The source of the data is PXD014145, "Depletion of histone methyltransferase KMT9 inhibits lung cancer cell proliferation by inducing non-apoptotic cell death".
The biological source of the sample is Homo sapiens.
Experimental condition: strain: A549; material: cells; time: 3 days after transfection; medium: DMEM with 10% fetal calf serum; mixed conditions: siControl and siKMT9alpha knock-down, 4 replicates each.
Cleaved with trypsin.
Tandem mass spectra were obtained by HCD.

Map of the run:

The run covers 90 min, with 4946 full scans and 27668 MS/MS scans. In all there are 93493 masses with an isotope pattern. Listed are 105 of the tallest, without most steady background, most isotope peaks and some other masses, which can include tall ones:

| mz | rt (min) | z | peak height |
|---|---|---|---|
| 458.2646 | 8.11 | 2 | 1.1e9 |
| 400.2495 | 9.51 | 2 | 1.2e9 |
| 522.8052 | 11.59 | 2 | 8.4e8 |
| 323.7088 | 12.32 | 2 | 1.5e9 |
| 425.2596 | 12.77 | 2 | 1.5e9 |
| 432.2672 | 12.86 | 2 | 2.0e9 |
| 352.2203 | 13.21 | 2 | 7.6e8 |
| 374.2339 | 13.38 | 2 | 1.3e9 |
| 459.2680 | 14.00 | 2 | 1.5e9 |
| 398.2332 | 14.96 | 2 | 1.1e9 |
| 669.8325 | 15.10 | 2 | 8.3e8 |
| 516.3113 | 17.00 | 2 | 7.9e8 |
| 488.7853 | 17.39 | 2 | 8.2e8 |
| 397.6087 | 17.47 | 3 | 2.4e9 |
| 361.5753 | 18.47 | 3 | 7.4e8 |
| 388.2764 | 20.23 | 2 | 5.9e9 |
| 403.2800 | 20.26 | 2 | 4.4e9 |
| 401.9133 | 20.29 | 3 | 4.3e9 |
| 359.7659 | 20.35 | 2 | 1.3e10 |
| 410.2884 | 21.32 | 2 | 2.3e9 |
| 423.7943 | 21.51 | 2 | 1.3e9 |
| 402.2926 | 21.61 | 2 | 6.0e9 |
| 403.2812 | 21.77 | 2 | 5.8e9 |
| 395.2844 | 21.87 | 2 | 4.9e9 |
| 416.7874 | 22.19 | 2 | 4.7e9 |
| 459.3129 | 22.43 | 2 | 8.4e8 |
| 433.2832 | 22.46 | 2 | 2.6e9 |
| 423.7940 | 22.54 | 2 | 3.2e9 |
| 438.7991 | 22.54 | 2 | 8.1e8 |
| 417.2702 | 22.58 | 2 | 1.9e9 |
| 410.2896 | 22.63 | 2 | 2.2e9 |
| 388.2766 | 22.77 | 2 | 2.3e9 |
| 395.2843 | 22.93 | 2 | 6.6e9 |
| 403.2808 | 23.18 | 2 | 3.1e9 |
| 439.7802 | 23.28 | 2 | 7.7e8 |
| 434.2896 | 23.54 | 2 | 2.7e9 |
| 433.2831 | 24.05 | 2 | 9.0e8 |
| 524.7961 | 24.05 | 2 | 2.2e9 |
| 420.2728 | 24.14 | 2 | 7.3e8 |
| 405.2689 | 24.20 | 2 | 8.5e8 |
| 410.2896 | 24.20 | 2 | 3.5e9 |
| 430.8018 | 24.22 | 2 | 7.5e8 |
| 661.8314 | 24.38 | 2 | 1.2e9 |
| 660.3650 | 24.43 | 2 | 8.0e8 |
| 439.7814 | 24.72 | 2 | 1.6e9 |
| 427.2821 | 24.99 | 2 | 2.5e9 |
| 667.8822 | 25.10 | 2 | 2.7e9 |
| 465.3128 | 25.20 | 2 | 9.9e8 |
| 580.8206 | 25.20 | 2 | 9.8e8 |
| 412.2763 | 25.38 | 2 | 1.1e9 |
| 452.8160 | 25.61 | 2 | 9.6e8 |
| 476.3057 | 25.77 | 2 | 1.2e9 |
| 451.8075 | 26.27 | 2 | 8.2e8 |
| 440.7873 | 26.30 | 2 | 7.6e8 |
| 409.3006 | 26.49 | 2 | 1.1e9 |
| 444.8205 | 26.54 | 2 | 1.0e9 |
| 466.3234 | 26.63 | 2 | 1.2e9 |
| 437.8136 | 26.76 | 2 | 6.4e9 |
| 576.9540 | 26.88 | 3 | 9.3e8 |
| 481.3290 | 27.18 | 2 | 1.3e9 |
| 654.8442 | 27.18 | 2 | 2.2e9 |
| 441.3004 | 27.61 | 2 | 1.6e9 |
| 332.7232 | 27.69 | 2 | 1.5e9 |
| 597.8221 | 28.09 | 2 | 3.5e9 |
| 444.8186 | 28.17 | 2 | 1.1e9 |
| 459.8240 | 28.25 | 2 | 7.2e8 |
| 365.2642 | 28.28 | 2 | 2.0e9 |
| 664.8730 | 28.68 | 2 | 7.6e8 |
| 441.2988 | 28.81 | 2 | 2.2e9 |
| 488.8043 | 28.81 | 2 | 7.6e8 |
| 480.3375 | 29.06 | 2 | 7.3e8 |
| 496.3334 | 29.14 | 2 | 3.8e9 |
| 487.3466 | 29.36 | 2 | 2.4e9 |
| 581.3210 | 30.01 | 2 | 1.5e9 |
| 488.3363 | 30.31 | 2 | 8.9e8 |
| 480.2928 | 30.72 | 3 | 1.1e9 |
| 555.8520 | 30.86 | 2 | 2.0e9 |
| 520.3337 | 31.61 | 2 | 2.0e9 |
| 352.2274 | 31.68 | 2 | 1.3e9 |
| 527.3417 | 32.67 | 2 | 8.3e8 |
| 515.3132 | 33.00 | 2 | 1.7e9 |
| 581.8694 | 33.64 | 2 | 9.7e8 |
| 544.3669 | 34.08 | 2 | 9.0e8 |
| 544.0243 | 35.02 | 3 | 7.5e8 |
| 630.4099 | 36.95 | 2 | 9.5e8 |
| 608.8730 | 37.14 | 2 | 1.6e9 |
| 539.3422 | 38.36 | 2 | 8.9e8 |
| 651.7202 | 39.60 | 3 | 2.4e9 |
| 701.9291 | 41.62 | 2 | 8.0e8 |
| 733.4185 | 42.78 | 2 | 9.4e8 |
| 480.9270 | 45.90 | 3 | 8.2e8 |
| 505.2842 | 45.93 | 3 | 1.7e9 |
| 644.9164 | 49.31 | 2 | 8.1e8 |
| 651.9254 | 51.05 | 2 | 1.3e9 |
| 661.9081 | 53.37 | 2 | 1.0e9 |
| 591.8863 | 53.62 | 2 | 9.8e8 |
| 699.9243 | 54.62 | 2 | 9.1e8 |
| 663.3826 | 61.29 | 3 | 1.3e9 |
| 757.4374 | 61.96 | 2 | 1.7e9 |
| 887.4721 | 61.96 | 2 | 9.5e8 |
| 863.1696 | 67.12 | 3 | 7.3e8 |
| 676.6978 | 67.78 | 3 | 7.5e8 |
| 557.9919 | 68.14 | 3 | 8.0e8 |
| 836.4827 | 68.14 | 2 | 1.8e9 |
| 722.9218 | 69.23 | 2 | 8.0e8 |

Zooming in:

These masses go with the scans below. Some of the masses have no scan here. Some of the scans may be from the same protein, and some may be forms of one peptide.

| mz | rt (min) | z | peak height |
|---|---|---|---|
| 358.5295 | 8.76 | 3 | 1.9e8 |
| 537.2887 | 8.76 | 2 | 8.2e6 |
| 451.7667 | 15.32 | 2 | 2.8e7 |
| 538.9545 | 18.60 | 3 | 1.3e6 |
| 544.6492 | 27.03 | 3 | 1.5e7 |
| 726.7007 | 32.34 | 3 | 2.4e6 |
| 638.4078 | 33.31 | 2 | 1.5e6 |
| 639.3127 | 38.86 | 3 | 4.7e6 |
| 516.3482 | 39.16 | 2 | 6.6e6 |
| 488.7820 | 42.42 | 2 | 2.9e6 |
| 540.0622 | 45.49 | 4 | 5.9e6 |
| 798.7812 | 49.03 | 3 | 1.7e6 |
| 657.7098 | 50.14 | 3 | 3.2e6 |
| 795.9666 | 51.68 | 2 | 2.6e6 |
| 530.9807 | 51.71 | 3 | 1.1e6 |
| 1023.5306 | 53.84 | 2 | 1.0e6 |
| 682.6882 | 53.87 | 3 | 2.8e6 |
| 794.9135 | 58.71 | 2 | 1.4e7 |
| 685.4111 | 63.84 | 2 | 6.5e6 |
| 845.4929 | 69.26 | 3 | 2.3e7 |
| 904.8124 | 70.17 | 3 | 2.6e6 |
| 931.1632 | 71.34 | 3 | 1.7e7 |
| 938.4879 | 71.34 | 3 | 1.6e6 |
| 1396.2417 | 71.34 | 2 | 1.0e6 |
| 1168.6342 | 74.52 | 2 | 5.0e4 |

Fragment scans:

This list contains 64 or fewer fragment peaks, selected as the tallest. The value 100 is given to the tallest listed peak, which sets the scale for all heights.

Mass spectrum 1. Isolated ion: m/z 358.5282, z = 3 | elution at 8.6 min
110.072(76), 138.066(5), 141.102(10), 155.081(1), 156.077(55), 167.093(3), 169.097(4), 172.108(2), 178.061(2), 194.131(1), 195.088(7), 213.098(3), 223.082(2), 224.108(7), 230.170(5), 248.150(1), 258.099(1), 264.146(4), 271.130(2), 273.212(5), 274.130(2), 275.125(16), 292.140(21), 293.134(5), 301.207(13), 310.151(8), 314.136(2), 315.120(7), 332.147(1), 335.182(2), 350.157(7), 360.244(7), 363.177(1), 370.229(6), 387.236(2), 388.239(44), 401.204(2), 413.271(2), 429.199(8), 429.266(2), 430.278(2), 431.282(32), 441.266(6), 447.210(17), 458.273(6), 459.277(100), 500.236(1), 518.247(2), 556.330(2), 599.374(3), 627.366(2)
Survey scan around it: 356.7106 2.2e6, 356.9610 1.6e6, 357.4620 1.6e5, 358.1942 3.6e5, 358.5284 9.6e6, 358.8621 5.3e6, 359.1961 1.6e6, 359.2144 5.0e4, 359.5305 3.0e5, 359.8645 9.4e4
Sequence: [TMT6plex]-ASAPAPGHH
Estimated confidence: 0.99
Competing matches: none
Protein: ATP synthase F(0) complex subunit j, mitochondrial (ATP5MJ, P56378)
Fragment ions:
mz,ion
156.077,y1
293.134,y2
350.157,y3
447.210,y4
224.108,y4++
518.247,y5
301.207,b1
388.239,b2
459.277,b3
556.330,b4
627.366,b5
138.066,y1-H2O
275.125,y2-H2O
332.147,y3-H2O
429.199,y4-H2O
370.229,b2-H2O
441.266,b3-H2O
273.212,a1
360.244,a2
431.282,a3
599.374,a5
141.102,internal AP-CO
155.081,internal PG
167.093,internal GH-CO
169.097,internal AP
195.088,internal GH
292.140,internal PGH
363.177,internal APGH
110.072,Imm-H
230.170,intact tag

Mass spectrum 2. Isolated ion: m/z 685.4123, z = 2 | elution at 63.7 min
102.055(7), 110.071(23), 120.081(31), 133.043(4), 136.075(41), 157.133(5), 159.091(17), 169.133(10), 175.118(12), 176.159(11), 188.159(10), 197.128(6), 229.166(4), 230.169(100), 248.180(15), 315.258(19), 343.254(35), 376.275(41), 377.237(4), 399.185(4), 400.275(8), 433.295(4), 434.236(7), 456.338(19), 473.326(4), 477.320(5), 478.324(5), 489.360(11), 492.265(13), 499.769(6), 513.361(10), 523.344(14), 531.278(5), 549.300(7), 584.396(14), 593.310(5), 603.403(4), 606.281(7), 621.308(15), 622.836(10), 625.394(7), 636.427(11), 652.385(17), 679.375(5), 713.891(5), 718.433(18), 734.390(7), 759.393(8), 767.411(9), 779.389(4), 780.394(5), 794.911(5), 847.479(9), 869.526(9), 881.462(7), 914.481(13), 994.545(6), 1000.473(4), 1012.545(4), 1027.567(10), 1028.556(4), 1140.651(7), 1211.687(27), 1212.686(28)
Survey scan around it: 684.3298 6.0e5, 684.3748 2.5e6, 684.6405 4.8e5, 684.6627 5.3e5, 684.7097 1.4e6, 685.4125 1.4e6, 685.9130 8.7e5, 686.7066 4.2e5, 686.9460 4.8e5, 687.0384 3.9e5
Sequence: [TMT6plex]-FDEIFLK[TMT6plex]
Estimated confidence: 0.99
Competing matches: none
Protein: Epidermal growth factor receptor substrate 15-like 1 (EPS15L1, Q9UBC2)
Fragment ions:
mz,ion
376.275,y1
489.360,y2
636.427,y3
377.237,b1
492.265,b2
621.308,b3
734.390,b4
881.462,b5
994.545,b6
593.310,a3
102.055,Imm-E
120.081,Imm-F
230.169,intact tag

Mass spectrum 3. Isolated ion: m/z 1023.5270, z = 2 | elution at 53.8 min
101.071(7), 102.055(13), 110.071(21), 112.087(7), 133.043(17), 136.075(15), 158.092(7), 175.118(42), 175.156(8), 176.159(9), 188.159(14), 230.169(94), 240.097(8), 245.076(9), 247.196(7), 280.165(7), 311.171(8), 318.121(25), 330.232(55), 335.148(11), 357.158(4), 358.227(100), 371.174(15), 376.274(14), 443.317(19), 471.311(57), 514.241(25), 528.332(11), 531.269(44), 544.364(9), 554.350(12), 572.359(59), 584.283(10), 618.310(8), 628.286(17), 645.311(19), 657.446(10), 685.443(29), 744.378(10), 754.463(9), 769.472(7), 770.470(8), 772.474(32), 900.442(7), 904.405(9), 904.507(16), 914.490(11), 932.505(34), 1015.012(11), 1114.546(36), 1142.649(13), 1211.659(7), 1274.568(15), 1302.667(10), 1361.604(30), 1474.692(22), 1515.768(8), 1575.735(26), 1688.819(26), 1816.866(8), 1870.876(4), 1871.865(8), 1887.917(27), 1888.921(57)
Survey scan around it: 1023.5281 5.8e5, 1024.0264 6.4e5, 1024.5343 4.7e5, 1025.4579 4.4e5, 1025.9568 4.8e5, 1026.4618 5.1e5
Sequence: [TMT6plex]-QLTLSC[Carbamidomethyl]PLC[Carbamidomethyl]VNPVC[Carbamidomethyl]R
Estimated confidence: 0.99
Competing matches: none
Protein: Ferrochelatase, mitochondrial (FECH, P22830)
Fragment ions:
mz,ion
175.118,y1
335.148,y2
531.269,y4
645.311,y5
744.378,y6
904.405,y7
1114.546,y9
1274.568,y10
1361.604,y11
1474.692,y12
1575.735,y13
1688.819,y14
358.227,b1
471.311,b2
572.359,b3
685.443,b4
772.474,b5
932.505,b6
1142.649,b8
1302.667,b9
1515.768,b11
158.092,y1-NH3
318.121,y2-NH3
514.241,y4-NH3
628.286,y5-NH3
554.350,b3-H2O
754.463,b5-H2O
914.490,b6-H2O
330.232,a1
443.317,a2
544.364,a3
657.446,a4
904.507,a6
1015.012,p-NH3++
311.171,internal VNP
357.158,internal PVC[Carbamidomethyl]
371.174,internal C[Carbamidomethyl]PL
584.283,internal PLC[Carbamidomethyl]VN
101.071,Imm-Q
112.087,Imm-R-NH3
133.043,Imm-C(cam)
230.169,intact tag

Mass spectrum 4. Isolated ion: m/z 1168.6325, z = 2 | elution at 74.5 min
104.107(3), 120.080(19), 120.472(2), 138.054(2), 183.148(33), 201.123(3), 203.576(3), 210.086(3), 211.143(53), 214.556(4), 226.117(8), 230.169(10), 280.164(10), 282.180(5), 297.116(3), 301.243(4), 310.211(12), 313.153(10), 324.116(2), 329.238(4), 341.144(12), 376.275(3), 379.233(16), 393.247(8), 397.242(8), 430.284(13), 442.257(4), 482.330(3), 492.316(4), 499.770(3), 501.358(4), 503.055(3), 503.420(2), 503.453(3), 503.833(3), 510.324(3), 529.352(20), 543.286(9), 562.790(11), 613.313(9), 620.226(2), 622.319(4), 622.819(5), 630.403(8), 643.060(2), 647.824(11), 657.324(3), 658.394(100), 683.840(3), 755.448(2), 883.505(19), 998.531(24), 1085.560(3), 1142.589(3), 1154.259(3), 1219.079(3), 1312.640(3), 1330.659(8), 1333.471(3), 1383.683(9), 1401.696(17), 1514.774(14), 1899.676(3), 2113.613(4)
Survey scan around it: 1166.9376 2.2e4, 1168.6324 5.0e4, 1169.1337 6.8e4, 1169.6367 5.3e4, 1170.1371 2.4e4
Sequence: [TMT6plex]-VTVEPQDSGTSALPLVSLFF
Estimated confidence: 0.99
Competing matches: none
Protein: Mannosyl-oligosaccharide glucosidase (MOGS, Q13724)
Fragment ions:
mz,ion
313.153,y2
329.238,b1
430.284,b2
529.352,b3
658.394,b4
755.448,b5
883.505,b6
998.531,b7
1085.560,b8
1142.589,b9
1330.659,b11
1401.696,b12
1514.774,b13
1312.640,b11-H2O
1383.683,b12-H2O
301.243,a1
501.358,a3
630.403,a4
183.148,internal LP-CO
201.123,internal TV
211.143,internal LP
226.117,internal PQ
282.180,internal ALP
310.211,internal PLV
341.144,internal PQD
397.242,internal PLVS
510.324,internal PLVSL
120.080,Imm-F
230.169,intact tag

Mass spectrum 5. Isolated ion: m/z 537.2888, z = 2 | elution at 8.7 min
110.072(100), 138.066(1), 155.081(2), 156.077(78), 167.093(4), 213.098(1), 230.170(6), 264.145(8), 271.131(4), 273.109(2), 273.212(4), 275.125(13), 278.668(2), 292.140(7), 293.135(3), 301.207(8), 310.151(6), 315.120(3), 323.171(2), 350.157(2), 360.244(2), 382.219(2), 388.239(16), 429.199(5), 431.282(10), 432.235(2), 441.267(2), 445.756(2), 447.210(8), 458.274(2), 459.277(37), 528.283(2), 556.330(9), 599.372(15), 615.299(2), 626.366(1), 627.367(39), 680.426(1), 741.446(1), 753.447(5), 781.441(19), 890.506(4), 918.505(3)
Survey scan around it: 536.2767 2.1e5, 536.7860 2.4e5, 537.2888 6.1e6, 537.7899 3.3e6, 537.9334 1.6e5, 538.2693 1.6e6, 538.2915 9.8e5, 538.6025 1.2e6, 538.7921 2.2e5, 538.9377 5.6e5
Same neutral mass as scan 1, in a different charge state and at about the same time. Recurring here: scan 1's b2, b3, b4, b5, y1, y2, y3 and y4.
Sequence: [TMT6plex]-ASAPAPGHH
Estimated confidence: 0.99
Competing matches: none
Protein: ATP synthase F(0) complex subunit j, mitochondrial (ATP5MJ, P56378)
Fragment ions:
mz,ion
156.077,y1
293.135,y2
350.157,y3
447.210,y4
615.299,y6
301.207,b1
388.239,b2
459.277,b3
556.330,b4
627.367,b5
781.441,b7
918.505,b8
138.066,y1-H2O
275.125,y2-H2O
429.199,y4-H2O
441.267,b3-H2O
273.212,a1
360.244,a2
431.282,a3
599.372,a5
753.447,a7
890.506,a8
528.283,p-H2O++
155.081,internal PG
292.140,internal PGH
323.171,internal PAPG
110.072,Imm-H
230.170,intact tag

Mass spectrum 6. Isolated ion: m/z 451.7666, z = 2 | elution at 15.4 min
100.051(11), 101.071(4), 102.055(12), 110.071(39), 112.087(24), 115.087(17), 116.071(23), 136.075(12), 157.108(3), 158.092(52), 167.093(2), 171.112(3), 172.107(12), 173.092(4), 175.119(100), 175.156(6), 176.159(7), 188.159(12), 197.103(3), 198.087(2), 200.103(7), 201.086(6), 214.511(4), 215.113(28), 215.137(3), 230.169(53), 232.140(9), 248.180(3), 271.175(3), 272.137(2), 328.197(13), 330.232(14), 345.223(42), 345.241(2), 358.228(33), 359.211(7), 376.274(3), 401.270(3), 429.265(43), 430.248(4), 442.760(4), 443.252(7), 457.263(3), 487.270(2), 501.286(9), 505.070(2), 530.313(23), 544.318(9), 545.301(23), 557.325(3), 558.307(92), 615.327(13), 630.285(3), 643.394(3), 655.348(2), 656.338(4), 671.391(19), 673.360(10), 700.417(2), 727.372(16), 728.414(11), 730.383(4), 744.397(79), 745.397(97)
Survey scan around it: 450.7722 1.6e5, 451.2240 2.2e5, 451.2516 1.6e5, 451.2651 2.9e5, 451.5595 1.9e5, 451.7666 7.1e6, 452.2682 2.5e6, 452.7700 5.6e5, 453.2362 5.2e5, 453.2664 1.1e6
Sequence: unassigned

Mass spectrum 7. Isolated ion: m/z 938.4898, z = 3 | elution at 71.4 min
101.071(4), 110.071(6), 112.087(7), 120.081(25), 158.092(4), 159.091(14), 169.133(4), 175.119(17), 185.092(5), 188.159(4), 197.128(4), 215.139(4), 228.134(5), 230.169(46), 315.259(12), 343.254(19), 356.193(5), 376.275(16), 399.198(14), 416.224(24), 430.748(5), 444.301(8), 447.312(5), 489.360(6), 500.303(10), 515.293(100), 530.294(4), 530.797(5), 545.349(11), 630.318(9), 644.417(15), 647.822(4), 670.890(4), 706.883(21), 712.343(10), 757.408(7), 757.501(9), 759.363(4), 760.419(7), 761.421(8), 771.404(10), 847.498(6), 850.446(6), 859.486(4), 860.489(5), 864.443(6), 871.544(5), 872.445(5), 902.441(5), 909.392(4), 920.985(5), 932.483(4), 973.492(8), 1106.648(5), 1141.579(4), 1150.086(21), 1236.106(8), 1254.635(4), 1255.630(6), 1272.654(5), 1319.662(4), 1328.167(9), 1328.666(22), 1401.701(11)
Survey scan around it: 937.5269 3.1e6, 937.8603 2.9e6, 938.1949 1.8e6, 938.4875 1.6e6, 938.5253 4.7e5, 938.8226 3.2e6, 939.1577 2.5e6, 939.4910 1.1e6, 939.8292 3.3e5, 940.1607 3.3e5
Sequence: [TMT6plex]-LTTVLNSGFLDEWLTLEDVPSGR plus a sodium ion in place of a proton (+21.982 Da), site not determined
Estimated confidence: 0.90
Competing matches: none
Protein: Extended synaptotagmin-1 (ESYT1, Q9BSJ8)
Fragment ions:
mz,ion
175.119,y1
416.224,y4
515.293,y5
630.318,y6
759.363,y7
872.445,y8
973.492,y9
1272.654,y11
1401.701,y12
1236.106,y22++
343.254,b1
444.301,b2
545.349,b3
644.417,b4
757.501,b5
871.544,b6
158.092,y1-NH3
399.198,y4-NH3
1254.635,y11-H2O
1255.630,y11-NH3
315.259,a1
932.483,p-H2O+++
169.133,internal VP-CO
185.092,internal PS
197.128,internal VP
215.139,internal LT
228.134,internal LN
112.087,Imm-R-NH3
120.081,Imm-F
159.091,Imm-W
230.169,intact tag

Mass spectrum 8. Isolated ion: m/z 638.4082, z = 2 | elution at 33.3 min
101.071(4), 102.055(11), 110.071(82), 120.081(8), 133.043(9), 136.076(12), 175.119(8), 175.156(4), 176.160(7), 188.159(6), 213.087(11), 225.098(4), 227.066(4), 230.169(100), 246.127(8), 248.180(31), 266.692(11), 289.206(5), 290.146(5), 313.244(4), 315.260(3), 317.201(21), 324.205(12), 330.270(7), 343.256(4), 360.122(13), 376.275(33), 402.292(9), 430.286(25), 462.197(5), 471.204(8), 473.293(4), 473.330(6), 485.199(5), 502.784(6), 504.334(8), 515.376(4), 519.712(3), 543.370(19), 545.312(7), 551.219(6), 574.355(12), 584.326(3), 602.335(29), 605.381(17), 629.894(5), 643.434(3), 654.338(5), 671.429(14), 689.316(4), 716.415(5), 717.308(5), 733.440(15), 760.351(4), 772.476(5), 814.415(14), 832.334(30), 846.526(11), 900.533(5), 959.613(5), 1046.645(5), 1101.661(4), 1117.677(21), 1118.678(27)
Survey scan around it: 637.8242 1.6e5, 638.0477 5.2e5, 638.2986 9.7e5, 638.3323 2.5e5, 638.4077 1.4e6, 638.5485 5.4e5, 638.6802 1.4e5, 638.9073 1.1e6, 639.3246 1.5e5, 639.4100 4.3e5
Sequence: [TMT6plex]-SLIQTQK[TMT6plex]
Estimated confidence: 0.99
Competing matches: none
Protein: Extended synaptotagmin-1 (ESYT1, Q9BSJ8)
Fragment ions:
mz,ion
376.275,y1
504.334,y2
605.381,y3
733.440,y4
846.526,y5
959.613,y6
317.201,b1
430.286,b2
543.370,b3
671.429,b4
772.476,b5
900.533,b6
716.415,y4-NH3
289.206,a1
402.292,a2
515.376,a3
643.434,a4
629.894,p-NH3++
101.071,Imm-Q
230.169,intact tag

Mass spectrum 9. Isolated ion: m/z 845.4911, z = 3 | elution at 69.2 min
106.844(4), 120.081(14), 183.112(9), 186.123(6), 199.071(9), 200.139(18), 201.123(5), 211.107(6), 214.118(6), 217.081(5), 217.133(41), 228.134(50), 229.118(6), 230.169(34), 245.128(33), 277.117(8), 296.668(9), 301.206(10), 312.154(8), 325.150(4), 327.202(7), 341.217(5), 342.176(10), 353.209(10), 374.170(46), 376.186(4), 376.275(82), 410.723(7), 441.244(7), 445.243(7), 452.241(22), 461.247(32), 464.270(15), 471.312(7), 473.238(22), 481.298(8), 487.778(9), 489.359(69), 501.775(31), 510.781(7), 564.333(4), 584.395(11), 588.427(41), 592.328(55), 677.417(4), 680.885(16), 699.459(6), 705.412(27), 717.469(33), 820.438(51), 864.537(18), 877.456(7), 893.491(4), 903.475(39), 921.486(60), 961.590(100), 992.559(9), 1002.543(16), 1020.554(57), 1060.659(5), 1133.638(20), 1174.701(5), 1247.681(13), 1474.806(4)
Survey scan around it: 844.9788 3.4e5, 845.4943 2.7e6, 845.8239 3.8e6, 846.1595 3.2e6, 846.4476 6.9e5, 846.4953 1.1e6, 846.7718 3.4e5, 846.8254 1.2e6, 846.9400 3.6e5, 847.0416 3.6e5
Sequence: [TMT6plex]-AYQIDTVINLNVPFEVIK[TMT6plex]
Estimated confidence: 0.99
Competing matches: none
Protein: GTP:AMP phosphotransferase AK3, mitochondrial (AK3, Q9UIJ7)
Fragment ions:
mz,ion
376.275,y1
489.359,y2
588.427,y3
717.469,y4
864.537,y5
961.590,y6
481.298,y6++
1060.659,y7
1174.701,y8
301.206,b1
464.270,b2
592.328,b3
705.412,b4
820.438,b5
921.486,b6
1020.554,b7
1133.638,b8
1247.681,b9
1474.806,b11
699.459,y4-H2O
903.475,b6-H2O
1002.543,b7-H2O
564.333,a3
677.417,a4
893.491,a6
992.559,a7
183.112,internal TV-H2O
186.123,internal NV-CO
199.071,internal DT-H2O
200.139,internal IN-CO
201.123,internal TV
214.118,internal NV
217.081,internal DT
217.133,internal PF-CO
228.134,internal IN
229.118,internal ID
245.128,internal PF
277.117,internal FE
327.202,internal VIN
341.217,internal INL
342.176,internal NLN
374.170,internal PFE
376.186,internal FEV
441.244,internal NLNV
473.238,internal VPFE
120.081,Imm-F
230.169,intact tag

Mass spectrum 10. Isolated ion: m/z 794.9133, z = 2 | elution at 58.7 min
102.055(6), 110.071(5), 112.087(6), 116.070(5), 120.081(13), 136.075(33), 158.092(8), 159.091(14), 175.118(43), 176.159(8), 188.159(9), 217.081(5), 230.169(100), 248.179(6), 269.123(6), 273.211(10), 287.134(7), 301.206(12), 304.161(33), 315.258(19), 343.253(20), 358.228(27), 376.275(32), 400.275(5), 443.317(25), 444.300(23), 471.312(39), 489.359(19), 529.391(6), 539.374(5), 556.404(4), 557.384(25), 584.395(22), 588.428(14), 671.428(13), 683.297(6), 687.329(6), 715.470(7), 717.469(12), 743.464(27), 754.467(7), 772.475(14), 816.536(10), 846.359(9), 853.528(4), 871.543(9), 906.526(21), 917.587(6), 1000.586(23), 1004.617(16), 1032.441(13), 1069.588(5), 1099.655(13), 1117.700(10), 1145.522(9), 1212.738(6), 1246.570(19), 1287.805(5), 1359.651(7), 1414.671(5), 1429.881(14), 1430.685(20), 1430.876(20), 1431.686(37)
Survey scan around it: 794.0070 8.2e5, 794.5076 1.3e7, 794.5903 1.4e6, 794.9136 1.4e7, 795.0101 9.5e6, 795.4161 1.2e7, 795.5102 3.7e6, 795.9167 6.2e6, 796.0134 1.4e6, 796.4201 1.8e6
Sequence: [TMT6plex]-LTLWYYSEER
Estimated confidence: 0.99
Competing matches: none
Protein: Extended synaptotagmin-1 (ESYT1, Q9BSJ8)
Fragment ions:
mz,ion
175.118,y1
304.161,y2
683.297,y5
846.359,y6
1032.441,y7
1145.522,y8
1246.570,y9
343.253,b1
444.300,b2
557.384,b3
743.464,b4
906.526,b5
1069.588,b6
158.092,y1-NH3
287.134,y2-NH3
539.374,b3-H2O
315.258,a1
529.391,a3
715.470,a4
102.055,Imm-E
112.087,Imm-R-NH3
136.075,Imm-Y
159.091,Imm-W
230.169,intact tag
Probably co-isolated: [TMT6plex]-AGIISTVEVLK[TMT6plex] [z=2] - b2 358.228, y1 376.275, b3 471.312, y2 489.359, b4 584.395, y3 588.428, b5 671.428, y4 717.469, b6 772.475, y5 816.536, b7 871.543, y6 917.587, b8 1000.586, y7 1004.617, b9 1099.655, y8 1117.700, b10 1212.738, y10 1287.805

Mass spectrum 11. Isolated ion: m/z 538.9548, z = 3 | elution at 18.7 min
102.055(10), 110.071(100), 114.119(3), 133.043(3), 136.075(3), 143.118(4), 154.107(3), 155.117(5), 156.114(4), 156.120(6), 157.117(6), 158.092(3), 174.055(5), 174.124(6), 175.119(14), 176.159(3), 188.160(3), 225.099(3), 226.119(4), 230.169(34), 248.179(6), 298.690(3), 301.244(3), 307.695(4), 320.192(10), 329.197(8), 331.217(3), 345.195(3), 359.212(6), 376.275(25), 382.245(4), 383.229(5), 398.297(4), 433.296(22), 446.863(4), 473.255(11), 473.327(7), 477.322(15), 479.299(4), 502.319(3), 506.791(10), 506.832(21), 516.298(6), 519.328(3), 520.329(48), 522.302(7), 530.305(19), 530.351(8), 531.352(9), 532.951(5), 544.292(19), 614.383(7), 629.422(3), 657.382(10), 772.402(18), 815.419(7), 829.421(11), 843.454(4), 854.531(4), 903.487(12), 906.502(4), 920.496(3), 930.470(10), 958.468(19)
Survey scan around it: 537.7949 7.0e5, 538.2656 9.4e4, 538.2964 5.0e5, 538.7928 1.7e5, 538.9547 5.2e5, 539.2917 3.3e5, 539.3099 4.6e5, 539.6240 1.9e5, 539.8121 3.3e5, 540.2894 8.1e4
Sequence: [TMT6plex]-ENAIDGEHSGK[TMT6plex]
Estimated confidence: 0.99
Competing matches: none
Protein: Semaphorin-3A (SEMA3A, Q14563)
Fragment ions:
mz,ion
376.275,y1
433.296,y2
520.329,y3
329.197,y4++
843.454,y6
359.212,b1
473.255,b2
544.292,b3
657.382,b4
772.402,b5
829.421,b6
958.468,b7
502.319,y3-H2O
320.192,y4-H2O++
331.217,a1
516.298,a3
930.470,a7
532.951,p-H2O+++
225.099,internal HS
102.055,Imm-E
110.071,Imm-H
230.169,intact tag

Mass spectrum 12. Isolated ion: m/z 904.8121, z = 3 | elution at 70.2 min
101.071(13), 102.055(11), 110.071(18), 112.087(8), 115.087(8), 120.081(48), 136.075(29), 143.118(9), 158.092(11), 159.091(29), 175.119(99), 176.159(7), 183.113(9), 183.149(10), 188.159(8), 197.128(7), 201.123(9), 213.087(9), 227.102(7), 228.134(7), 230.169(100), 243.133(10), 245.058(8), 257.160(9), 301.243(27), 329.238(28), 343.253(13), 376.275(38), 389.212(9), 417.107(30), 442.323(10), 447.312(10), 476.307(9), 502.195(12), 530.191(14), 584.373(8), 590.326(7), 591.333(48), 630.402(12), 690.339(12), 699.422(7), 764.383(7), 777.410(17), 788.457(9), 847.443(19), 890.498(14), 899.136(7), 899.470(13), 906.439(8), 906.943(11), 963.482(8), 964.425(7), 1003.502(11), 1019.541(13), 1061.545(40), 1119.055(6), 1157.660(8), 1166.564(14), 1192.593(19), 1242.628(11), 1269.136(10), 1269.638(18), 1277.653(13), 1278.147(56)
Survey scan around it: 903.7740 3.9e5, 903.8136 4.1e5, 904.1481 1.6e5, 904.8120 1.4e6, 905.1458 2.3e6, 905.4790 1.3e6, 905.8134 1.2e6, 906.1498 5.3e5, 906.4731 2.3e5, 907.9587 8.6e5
Sequence: [TMT6plex]-VFDWIEANLSEQQIVSNTLVR with a sodium ion in place of a proton (+21.982 Da) (unlocalised)
Estimated confidence: 0.40
Competing matches: none
Protein: Eukaryotic translation initiation factor 4 gamma 1 (EIF4G1, Q04637), if the peptide is right
Fragment ions:
mz,ion
175.119,y1
788.457,y7
1157.660,y10
847.443,y15++
1061.545,y18++
1119.055,y19++
1192.593,y20++
329.238,b1
476.307,b2
591.333,b3
777.410,b4
890.498,b5
1019.541,b6
158.092,y1-NH3
257.160,y2-NH3
301.243,a1
899.136,p-NH3+++
183.113,internal LS-H2O
201.123,internal LS
228.134,internal NL
243.133,internal IE
101.071,Imm-Q
102.055,Imm-E
112.087,Imm-R-NH3
120.081,Imm-F
159.091,Imm-W
230.169,intact tag
899.470,p-NH3+++ isotope

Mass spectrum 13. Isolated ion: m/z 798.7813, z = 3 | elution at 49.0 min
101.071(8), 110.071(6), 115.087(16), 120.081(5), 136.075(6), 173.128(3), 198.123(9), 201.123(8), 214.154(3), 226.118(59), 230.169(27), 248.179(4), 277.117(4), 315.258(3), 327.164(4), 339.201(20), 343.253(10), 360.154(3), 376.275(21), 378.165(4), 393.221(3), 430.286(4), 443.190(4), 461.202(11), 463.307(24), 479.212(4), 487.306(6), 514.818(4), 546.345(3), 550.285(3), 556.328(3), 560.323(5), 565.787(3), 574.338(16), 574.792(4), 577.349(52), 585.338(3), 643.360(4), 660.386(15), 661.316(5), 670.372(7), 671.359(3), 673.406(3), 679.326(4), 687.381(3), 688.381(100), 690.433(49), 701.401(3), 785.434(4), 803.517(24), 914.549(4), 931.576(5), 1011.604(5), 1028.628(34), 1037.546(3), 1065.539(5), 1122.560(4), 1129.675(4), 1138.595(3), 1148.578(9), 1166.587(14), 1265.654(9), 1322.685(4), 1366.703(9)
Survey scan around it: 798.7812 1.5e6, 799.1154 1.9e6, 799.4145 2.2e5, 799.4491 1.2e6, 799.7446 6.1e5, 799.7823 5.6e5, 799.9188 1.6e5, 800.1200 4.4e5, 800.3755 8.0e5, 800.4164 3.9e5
Sequence: unidentified

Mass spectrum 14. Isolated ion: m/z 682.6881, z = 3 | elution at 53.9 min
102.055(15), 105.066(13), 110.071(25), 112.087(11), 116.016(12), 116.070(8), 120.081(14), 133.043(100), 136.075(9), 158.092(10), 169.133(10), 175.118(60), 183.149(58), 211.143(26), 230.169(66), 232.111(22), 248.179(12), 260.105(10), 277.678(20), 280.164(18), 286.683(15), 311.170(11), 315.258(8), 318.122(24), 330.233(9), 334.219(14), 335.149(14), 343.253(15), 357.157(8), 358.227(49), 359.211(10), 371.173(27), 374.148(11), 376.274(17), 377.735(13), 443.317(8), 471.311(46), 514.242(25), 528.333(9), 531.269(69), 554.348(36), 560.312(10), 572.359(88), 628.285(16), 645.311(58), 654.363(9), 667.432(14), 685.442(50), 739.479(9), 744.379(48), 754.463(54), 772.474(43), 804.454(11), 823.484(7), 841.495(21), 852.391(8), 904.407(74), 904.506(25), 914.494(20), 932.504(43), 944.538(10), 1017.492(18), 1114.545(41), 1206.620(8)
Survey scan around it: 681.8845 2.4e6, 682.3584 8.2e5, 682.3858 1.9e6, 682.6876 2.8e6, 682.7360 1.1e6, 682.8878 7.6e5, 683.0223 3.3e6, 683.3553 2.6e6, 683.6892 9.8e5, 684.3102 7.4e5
The same neutral mass as scan 3, in a different charge state and at about the same time. Recurring here: scan 3's b6, y1, y2, y4, y5, y6, y7 and y9.
Sequence: [TMT6plex]-QLTLSC[Carbamidomethyl]PLC[Carbamidomethyl]VNPVC[Carbamidomethyl]R
Estimated confidence: 0.99
Competing matches: none
Protein: Ferrochelatase, mitochondrial (FECH, P22830)
Fragment ions:
mz,ion
175.118,y1
335.149,y2
531.269,y4
645.311,y5
744.379,y6
904.407,y7
1017.492,y8
1114.545,y9
358.227,b1
471.311,b2
572.359,b3
685.442,b4
772.474,b5
932.504,b6
158.092,y1-NH3
318.122,y2-NH3
514.242,y4-NH3
628.285,y5-NH3
554.348,b3-H2O
667.432,b4-H2O
754.463,b5-H2O
914.494,b6-H2O
330.233,a1
443.317,a2
904.506,a6
183.149,internal PL-CO
211.143,internal PL
232.111,internal C[Carbamidomethyl]V-CO
260.105,internal C[Carbamidomethyl]V
311.170,internal VNP
357.157,internal PVC[Carbamidomethyl]
371.173,internal C[Carbamidomethyl]PL
374.148,internal C[Carbamidomethyl]VN
112.087,Imm-R-NH3
133.043,Imm-C(cam)
230.169,intact tag

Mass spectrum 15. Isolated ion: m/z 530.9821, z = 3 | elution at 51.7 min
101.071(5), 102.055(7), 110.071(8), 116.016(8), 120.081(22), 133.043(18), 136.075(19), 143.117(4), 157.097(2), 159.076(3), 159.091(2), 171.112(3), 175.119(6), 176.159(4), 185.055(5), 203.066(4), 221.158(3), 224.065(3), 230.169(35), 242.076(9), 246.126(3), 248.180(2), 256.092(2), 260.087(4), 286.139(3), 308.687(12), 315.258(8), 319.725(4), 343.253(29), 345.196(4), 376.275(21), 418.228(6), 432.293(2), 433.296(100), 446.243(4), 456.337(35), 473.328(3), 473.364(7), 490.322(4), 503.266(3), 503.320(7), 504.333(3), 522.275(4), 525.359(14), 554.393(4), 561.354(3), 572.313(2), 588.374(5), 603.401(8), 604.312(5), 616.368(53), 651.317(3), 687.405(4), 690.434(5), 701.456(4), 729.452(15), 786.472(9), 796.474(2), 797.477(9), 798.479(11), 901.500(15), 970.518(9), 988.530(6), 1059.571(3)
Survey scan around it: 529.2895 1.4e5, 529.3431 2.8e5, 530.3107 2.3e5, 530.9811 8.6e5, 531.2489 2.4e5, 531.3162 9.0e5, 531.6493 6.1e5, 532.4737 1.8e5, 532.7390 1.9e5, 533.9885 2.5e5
Sequence: [TMT6plex]-IIC[Carbamidomethyl]LGDSAVGK[TMT6plex]
Estimated confidence: 0.99
Competing matches: none
Protein: Rab-like protein 2A (RABL2A, Q9UBK7) (or a close relative)
Fragment ions:
mz,ion
376.275,y1
433.296,y2
603.401,y4
690.434,y5
343.253,b1
456.337,b2
616.368,b3
729.452,b4
786.472,b5
901.500,b6
988.530,b7
1059.571,b8
970.518,b7-H2O
315.258,a1
588.374,a3
701.456,a4
143.117,internal LG-CO
157.097,internal VG
159.076,internal SA
171.112,internal LG
185.055,internal DS-H2O
203.066,internal DS
242.076,internal GDS-H2O
260.087,internal GDS
286.139,internal LGD
133.043,Imm-C(cam)
230.169,intact tag

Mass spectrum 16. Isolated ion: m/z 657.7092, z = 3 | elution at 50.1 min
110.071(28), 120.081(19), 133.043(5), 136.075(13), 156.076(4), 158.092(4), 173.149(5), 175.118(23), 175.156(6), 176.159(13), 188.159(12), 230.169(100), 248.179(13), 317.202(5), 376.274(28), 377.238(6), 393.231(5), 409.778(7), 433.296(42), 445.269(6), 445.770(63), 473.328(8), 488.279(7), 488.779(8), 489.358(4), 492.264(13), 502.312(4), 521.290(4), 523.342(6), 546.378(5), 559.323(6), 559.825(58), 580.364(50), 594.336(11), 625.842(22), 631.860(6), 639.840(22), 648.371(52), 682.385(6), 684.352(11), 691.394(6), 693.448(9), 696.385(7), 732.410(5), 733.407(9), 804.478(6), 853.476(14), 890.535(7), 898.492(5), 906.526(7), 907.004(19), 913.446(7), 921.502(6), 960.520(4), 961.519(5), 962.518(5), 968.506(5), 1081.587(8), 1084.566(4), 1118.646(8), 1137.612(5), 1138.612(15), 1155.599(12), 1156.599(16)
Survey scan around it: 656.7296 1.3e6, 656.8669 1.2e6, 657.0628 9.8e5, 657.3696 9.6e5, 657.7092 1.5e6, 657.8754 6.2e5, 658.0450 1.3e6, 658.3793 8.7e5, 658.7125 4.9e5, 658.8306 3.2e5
Sequence: [TMT6plex]-SK[TMT6plex]TDLDC[Carbamidomethyl]IFGK[TMT6plex]
Estimated confidence: 0.99
Competing matches: none
Protein: PIN2/TERF1-interacting telomerase inhibitor 1 (PINX1, Q96BK5)
Fragment ions:
mz,ion
376.274,y1
433.296,y2
580.364,y3
693.448,y4
853.476,y5
968.506,y6
1081.587,y7
317.202,b1
890.535,b4
445.770,b4++
502.312,b5++
1118.646,b6
559.825,b6++
639.840,b7++
696.385,b8++
120.081,Imm-F
133.043,Imm-C(cam)
230.169,intact tag

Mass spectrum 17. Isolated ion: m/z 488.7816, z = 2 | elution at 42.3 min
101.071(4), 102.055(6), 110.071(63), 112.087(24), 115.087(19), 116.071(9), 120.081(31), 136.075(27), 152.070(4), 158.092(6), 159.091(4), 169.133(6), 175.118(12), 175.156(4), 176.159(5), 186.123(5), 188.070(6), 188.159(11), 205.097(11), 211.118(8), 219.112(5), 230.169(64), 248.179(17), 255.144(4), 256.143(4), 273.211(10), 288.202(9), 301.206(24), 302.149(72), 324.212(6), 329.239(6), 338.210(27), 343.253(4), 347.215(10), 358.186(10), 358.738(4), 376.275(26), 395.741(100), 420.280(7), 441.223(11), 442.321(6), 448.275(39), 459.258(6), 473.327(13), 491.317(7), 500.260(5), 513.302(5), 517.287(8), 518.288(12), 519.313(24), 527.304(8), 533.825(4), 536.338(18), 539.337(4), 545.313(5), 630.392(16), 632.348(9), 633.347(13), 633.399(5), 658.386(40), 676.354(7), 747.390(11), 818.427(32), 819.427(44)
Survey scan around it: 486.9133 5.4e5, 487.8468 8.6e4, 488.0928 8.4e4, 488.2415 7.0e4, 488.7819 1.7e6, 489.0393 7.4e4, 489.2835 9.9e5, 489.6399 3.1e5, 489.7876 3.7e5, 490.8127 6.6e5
Sequence: unknown

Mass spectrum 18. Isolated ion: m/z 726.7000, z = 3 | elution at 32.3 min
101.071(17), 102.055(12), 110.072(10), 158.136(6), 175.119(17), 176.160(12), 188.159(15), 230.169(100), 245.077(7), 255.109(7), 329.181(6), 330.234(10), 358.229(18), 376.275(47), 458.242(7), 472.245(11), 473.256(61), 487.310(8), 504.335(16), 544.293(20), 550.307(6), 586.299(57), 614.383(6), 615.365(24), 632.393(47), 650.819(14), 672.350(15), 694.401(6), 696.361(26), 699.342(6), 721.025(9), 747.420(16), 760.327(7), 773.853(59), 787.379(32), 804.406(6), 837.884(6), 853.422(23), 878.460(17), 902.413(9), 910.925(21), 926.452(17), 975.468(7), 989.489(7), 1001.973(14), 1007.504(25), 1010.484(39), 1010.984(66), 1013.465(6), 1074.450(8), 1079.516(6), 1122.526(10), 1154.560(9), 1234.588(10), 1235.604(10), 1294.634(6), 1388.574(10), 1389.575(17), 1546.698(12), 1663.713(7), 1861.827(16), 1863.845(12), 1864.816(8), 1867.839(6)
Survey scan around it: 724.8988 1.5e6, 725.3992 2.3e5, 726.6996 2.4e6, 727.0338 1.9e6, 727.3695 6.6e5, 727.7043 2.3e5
Sequence: [TMT6plex]-QDAQDRLDEMDQQK[TMT6plex]
Estimated confidence: 0.99
Competing matches: none
Protein: Epidermal growth factor receptor substrate 15-like 1 (EPS15L1, Q9UBC2)
Fragment ions:
mz,ion
376.275,y1
504.335,y2
632.393,y3
747.420,y4
878.460,y5
1007.504,y6
1122.526,y7
1235.604,y8
696.361,y9++
853.422,y12++
358.229,b1
473.256,b2
544.293,b3
672.350,b4
787.379,b5
472.245,b6++
586.299,b8++
650.819,b9++
1546.698,b11
773.853,b11++
837.884,b12++
487.310,y2-NH3
614.383,y3-H2O
615.365,y3-NH3
989.489,y6-H2O
926.452,b6-NH3
1154.560,b8-NH3
330.234,a1
721.025,p-NH3+++
245.077,internal DE
101.071,Imm-Q
102.055,Imm-E
230.169,intact tag

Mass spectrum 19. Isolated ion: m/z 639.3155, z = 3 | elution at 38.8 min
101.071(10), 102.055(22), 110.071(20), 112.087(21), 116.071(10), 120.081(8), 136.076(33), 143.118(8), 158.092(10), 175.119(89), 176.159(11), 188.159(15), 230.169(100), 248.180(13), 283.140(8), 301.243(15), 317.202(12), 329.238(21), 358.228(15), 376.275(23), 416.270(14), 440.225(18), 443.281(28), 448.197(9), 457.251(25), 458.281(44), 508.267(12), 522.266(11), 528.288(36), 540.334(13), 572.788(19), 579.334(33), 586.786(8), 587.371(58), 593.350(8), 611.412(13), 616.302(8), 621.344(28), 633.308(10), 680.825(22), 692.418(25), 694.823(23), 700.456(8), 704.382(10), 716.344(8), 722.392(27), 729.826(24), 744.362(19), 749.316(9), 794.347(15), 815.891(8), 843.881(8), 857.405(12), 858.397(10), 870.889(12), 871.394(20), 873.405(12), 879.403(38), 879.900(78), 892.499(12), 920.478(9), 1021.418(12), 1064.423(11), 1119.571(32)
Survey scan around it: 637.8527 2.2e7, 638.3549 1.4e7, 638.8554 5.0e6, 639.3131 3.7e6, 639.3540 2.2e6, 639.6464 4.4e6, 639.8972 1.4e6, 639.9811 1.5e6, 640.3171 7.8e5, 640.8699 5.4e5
Sequence: [TMT6plex]-VEYTLGEESEAPGQR plus a sodium ion in place of a proton (+21.982 Da), site not determined
Estimated confidence: 0.90
Competing matches: none
Protein: Eukaryotic translation initiation factor 4 gamma 1 (EIF4G1, Q04637)
Fragment ions:
mz,ion
175.119,y1
457.251,y4
528.288,y5
744.362,y7
873.405,y8
729.826,y13++
794.347,y14++
329.238,b1
458.281,b2
621.344,b3
722.392,b4
892.499,b6
158.092,y1-NH3
440.225,y4-NH3
1064.423,y10-NH3
704.382,b4-H2O
301.243,a1
593.350,a3
633.308,p-H2O+++
283.140,internal PGQ
101.071,Imm-Q
102.055,Imm-E
112.087,Imm-R-NH3
136.076,Imm-Y
230.169,intact tag

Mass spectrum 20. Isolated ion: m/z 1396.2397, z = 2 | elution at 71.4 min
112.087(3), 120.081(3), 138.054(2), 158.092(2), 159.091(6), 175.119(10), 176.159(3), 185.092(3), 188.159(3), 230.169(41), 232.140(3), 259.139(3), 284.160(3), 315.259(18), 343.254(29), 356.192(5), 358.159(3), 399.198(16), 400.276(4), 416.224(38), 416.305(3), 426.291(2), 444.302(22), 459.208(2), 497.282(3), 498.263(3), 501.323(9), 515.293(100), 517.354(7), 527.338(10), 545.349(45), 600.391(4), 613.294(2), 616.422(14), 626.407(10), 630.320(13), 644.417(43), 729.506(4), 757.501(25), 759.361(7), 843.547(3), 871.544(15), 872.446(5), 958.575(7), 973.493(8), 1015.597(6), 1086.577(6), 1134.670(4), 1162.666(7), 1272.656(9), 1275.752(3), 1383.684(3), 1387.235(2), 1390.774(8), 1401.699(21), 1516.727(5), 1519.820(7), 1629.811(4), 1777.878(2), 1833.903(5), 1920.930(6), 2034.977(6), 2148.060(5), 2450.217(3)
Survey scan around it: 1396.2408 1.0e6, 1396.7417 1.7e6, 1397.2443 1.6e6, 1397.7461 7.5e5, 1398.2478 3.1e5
Relative to scan 7, the neutral mass is about 21.98 Da lighter. The peaks in common include scan 7's y4, y5, y6, y7, y8, y9, y11 and y12.
Sequence: [TMT6plex]-LTTVLNSGFLDEWLTLEDVPSGR
Estimated confidence: 0.99
Competing matches: none
Protein: Extended synaptotagmin-1 (ESYT1, Q9BSJ8)
Fragment ions:
mz,ion
175.119,y1
232.140,y2
416.224,y4
515.293,y5
630.320,y6
759.361,y7
872.446,y8
973.493,y9
1086.577,y10
1272.656,y11
1401.699,y12
1516.727,y13
1629.811,y14
1833.903,y16
1920.930,y17
2034.977,y18
2148.060,y19
343.254,b1
444.302,b2
545.349,b3
644.417,b4
757.501,b5
871.544,b6
958.575,b7
1015.597,b8
1162.666,b9
1275.752,b10
1390.774,b11
1519.820,b12
158.092,y1-NH3
399.198,y4-NH3
497.282,y5-H2O
498.263,y5-NH3
613.294,y6-NH3
1383.684,y12-H2O
426.291,b2-H2O
527.338,b3-H2O
626.407,b4-H2O
315.259,a1
416.305,a2
517.354,a3
616.422,a4
729.506,a5
843.547,a6
1134.670,a9
1387.235,p-H2O++
185.092,internal PS
284.160,internal VPS
358.159,internal LDE
459.208,internal TLED
112.087,Imm-R-NH3
120.081,Imm-F
159.091,Imm-W
230.169,intact tag

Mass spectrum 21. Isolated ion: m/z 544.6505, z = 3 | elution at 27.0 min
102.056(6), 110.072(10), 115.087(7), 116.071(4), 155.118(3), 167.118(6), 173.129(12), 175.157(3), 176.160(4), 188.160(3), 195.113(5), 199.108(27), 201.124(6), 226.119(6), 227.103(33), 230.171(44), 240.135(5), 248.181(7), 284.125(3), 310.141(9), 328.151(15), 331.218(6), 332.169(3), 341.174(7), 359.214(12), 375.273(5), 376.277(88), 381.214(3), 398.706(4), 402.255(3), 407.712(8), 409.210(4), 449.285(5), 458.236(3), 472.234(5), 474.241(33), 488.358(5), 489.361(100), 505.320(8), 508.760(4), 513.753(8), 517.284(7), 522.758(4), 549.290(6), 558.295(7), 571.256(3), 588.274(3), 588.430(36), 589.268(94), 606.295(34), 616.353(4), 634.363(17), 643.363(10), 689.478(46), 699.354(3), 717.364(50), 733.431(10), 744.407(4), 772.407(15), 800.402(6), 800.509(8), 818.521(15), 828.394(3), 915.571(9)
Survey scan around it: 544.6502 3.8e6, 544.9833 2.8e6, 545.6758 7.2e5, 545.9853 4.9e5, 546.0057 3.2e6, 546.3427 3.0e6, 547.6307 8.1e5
Sequence: EDDK[TMT6plex]PETVIK[TMT6plex]
Estimated confidence: 0.90
Competing matches: none
Protein: GTP:AMP phosphotransferase AK3, mitochondrial (AK3, Q9UIJ7)
Fragment ions:
mz,ion
376.277,y1
489.361,y2
588.430,y3
689.478,y4
818.521,y5
915.571,y6
717.364,b4
407.712,b5++
472.234,b6++
522.758,b7++
800.509,y5-H2O
449.285,y6-H2O++
699.354,b4-H2O
398.706,b5-H2O++
513.753,b7-H2O++
102.056,a1
173.129,internal TV-CO
199.108,internal PE-CO
201.124,internal TV
227.103,internal PE
310.141,internal PET-H2O
328.151,internal PET
230.171,intact tag

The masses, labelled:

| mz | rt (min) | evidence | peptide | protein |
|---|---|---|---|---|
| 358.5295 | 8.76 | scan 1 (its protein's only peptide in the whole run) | [TMT6plex]-ASAPAPGHH | ATP5MJ (rests on one peptide) |
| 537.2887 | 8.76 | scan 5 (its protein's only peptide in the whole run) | [TMT6plex]-ASAPAPGHH | ATP5MJ (rests on one peptide) |
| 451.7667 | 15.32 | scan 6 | unknown | - |
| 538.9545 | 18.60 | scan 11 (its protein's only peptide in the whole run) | [TMT6plex]-ENAIDGEHSGK[TMT6plex] | SEMA3A (rests on one peptide) |
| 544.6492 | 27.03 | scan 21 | EDDK[TMT6plex]PETVIK[TMT6plex] | AK3 |
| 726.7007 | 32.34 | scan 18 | [TMT6plex]-QDAQDRLDEMDQQK[TMT6plex] | EPS15L1 |
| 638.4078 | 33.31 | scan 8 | [TMT6plex]-SLIQTQK[TMT6plex] | ESYT1 |
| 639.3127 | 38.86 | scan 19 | [TMT6plex]-VEYTLGEESEAPGQR + a sodium ion in place of a proton (+21.982 Da) (site open) | EIF4G1 |
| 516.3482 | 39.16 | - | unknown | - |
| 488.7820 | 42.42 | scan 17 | unknown | - |
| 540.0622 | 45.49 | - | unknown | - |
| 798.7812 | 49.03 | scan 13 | unknown | - |
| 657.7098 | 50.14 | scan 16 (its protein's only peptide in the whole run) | [TMT6plex]-SK[TMT6plex]TDLDC[Carbamidomethyl]IFGK[TMT6plex] | PINX1 (rests on one peptide) |
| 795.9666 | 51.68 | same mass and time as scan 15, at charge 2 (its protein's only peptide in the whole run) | [TMT6plex]-IIC[Carbamidomethyl]LGDSAVGK[TMT6plex] | RABL2A (or a close relative) (rests on one peptide) |
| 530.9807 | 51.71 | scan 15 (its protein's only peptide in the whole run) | [TMT6plex]-IIC[Carbamidomethyl]LGDSAVGK[TMT6plex] | RABL2A (or a close relative) (rests on one peptide) |
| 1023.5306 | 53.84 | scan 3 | [TMT6plex]-QLTLSC[Carbamidomethyl]PLC[Carbamidomethyl]VNPVC[Carbamidomethyl]R | FECH |
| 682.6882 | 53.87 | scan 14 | [TMT6plex]-QLTLSC[Carbamidomethyl]PLC[Carbamidomethyl]VNPVC[Carbamidomethyl]R | FECH |
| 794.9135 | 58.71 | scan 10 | [TMT6plex]-LTLWYYSEER | ESYT1 |
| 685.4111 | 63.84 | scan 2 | [TMT6plex]-FDEIFLK[TMT6plex] | EPS15L1 |
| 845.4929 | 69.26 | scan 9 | [TMT6plex]-AYQIDTVINLNVPFEVIK[TMT6plex] | AK3 |
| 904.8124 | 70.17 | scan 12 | [TMT6plex]-VFDWIEANLSEQQIVSNTLVR with a sodium ion in place of a proton (+21.982 Da) (unlocalised) (only a guess) | EIF4G1, if the peptide is right |
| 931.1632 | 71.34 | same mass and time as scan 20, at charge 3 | [TMT6plex]-LTTVLNSGFLDEWLTLEDVPSGR | ESYT1 |
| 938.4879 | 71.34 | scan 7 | [TMT6plex]-LTTVLNSGFLDEWLTLEDVPSGR with a sodium ion in place of a proton (+21.982 Da); the site is not settled | ESYT1 |
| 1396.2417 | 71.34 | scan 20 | [TMT6plex]-LTTVLNSGFLDEWLTLEDVPSGR | ESYT1 |
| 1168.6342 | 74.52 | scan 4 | [TMT6plex]-VTVEPQDSGTSALPLVSLFF | MOGS |

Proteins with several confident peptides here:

- Scans 2 and 18: 2 peptides of Epidermal growth factor receptor substrate 15-like 1 (EPS15L1, Q9UBC2). These scans cover residues 279-285 and 443-456 of its 864 residues.
- Scans 7, 8, 10 and 20: 3 peptides of Extended synaptotagmin-1 (ESYT1, Q9BSJ8). These scans cover residues 738-760, 785-791 and 977-986 of its 1104 residues.
- Scans 9 and 21: 2 peptides of GTP:AMP phosphotransferase AK3, mitochondrial (AK3, Q9UIJ7). These scans cover residues 105-122 and 162-171 of its 227 residues.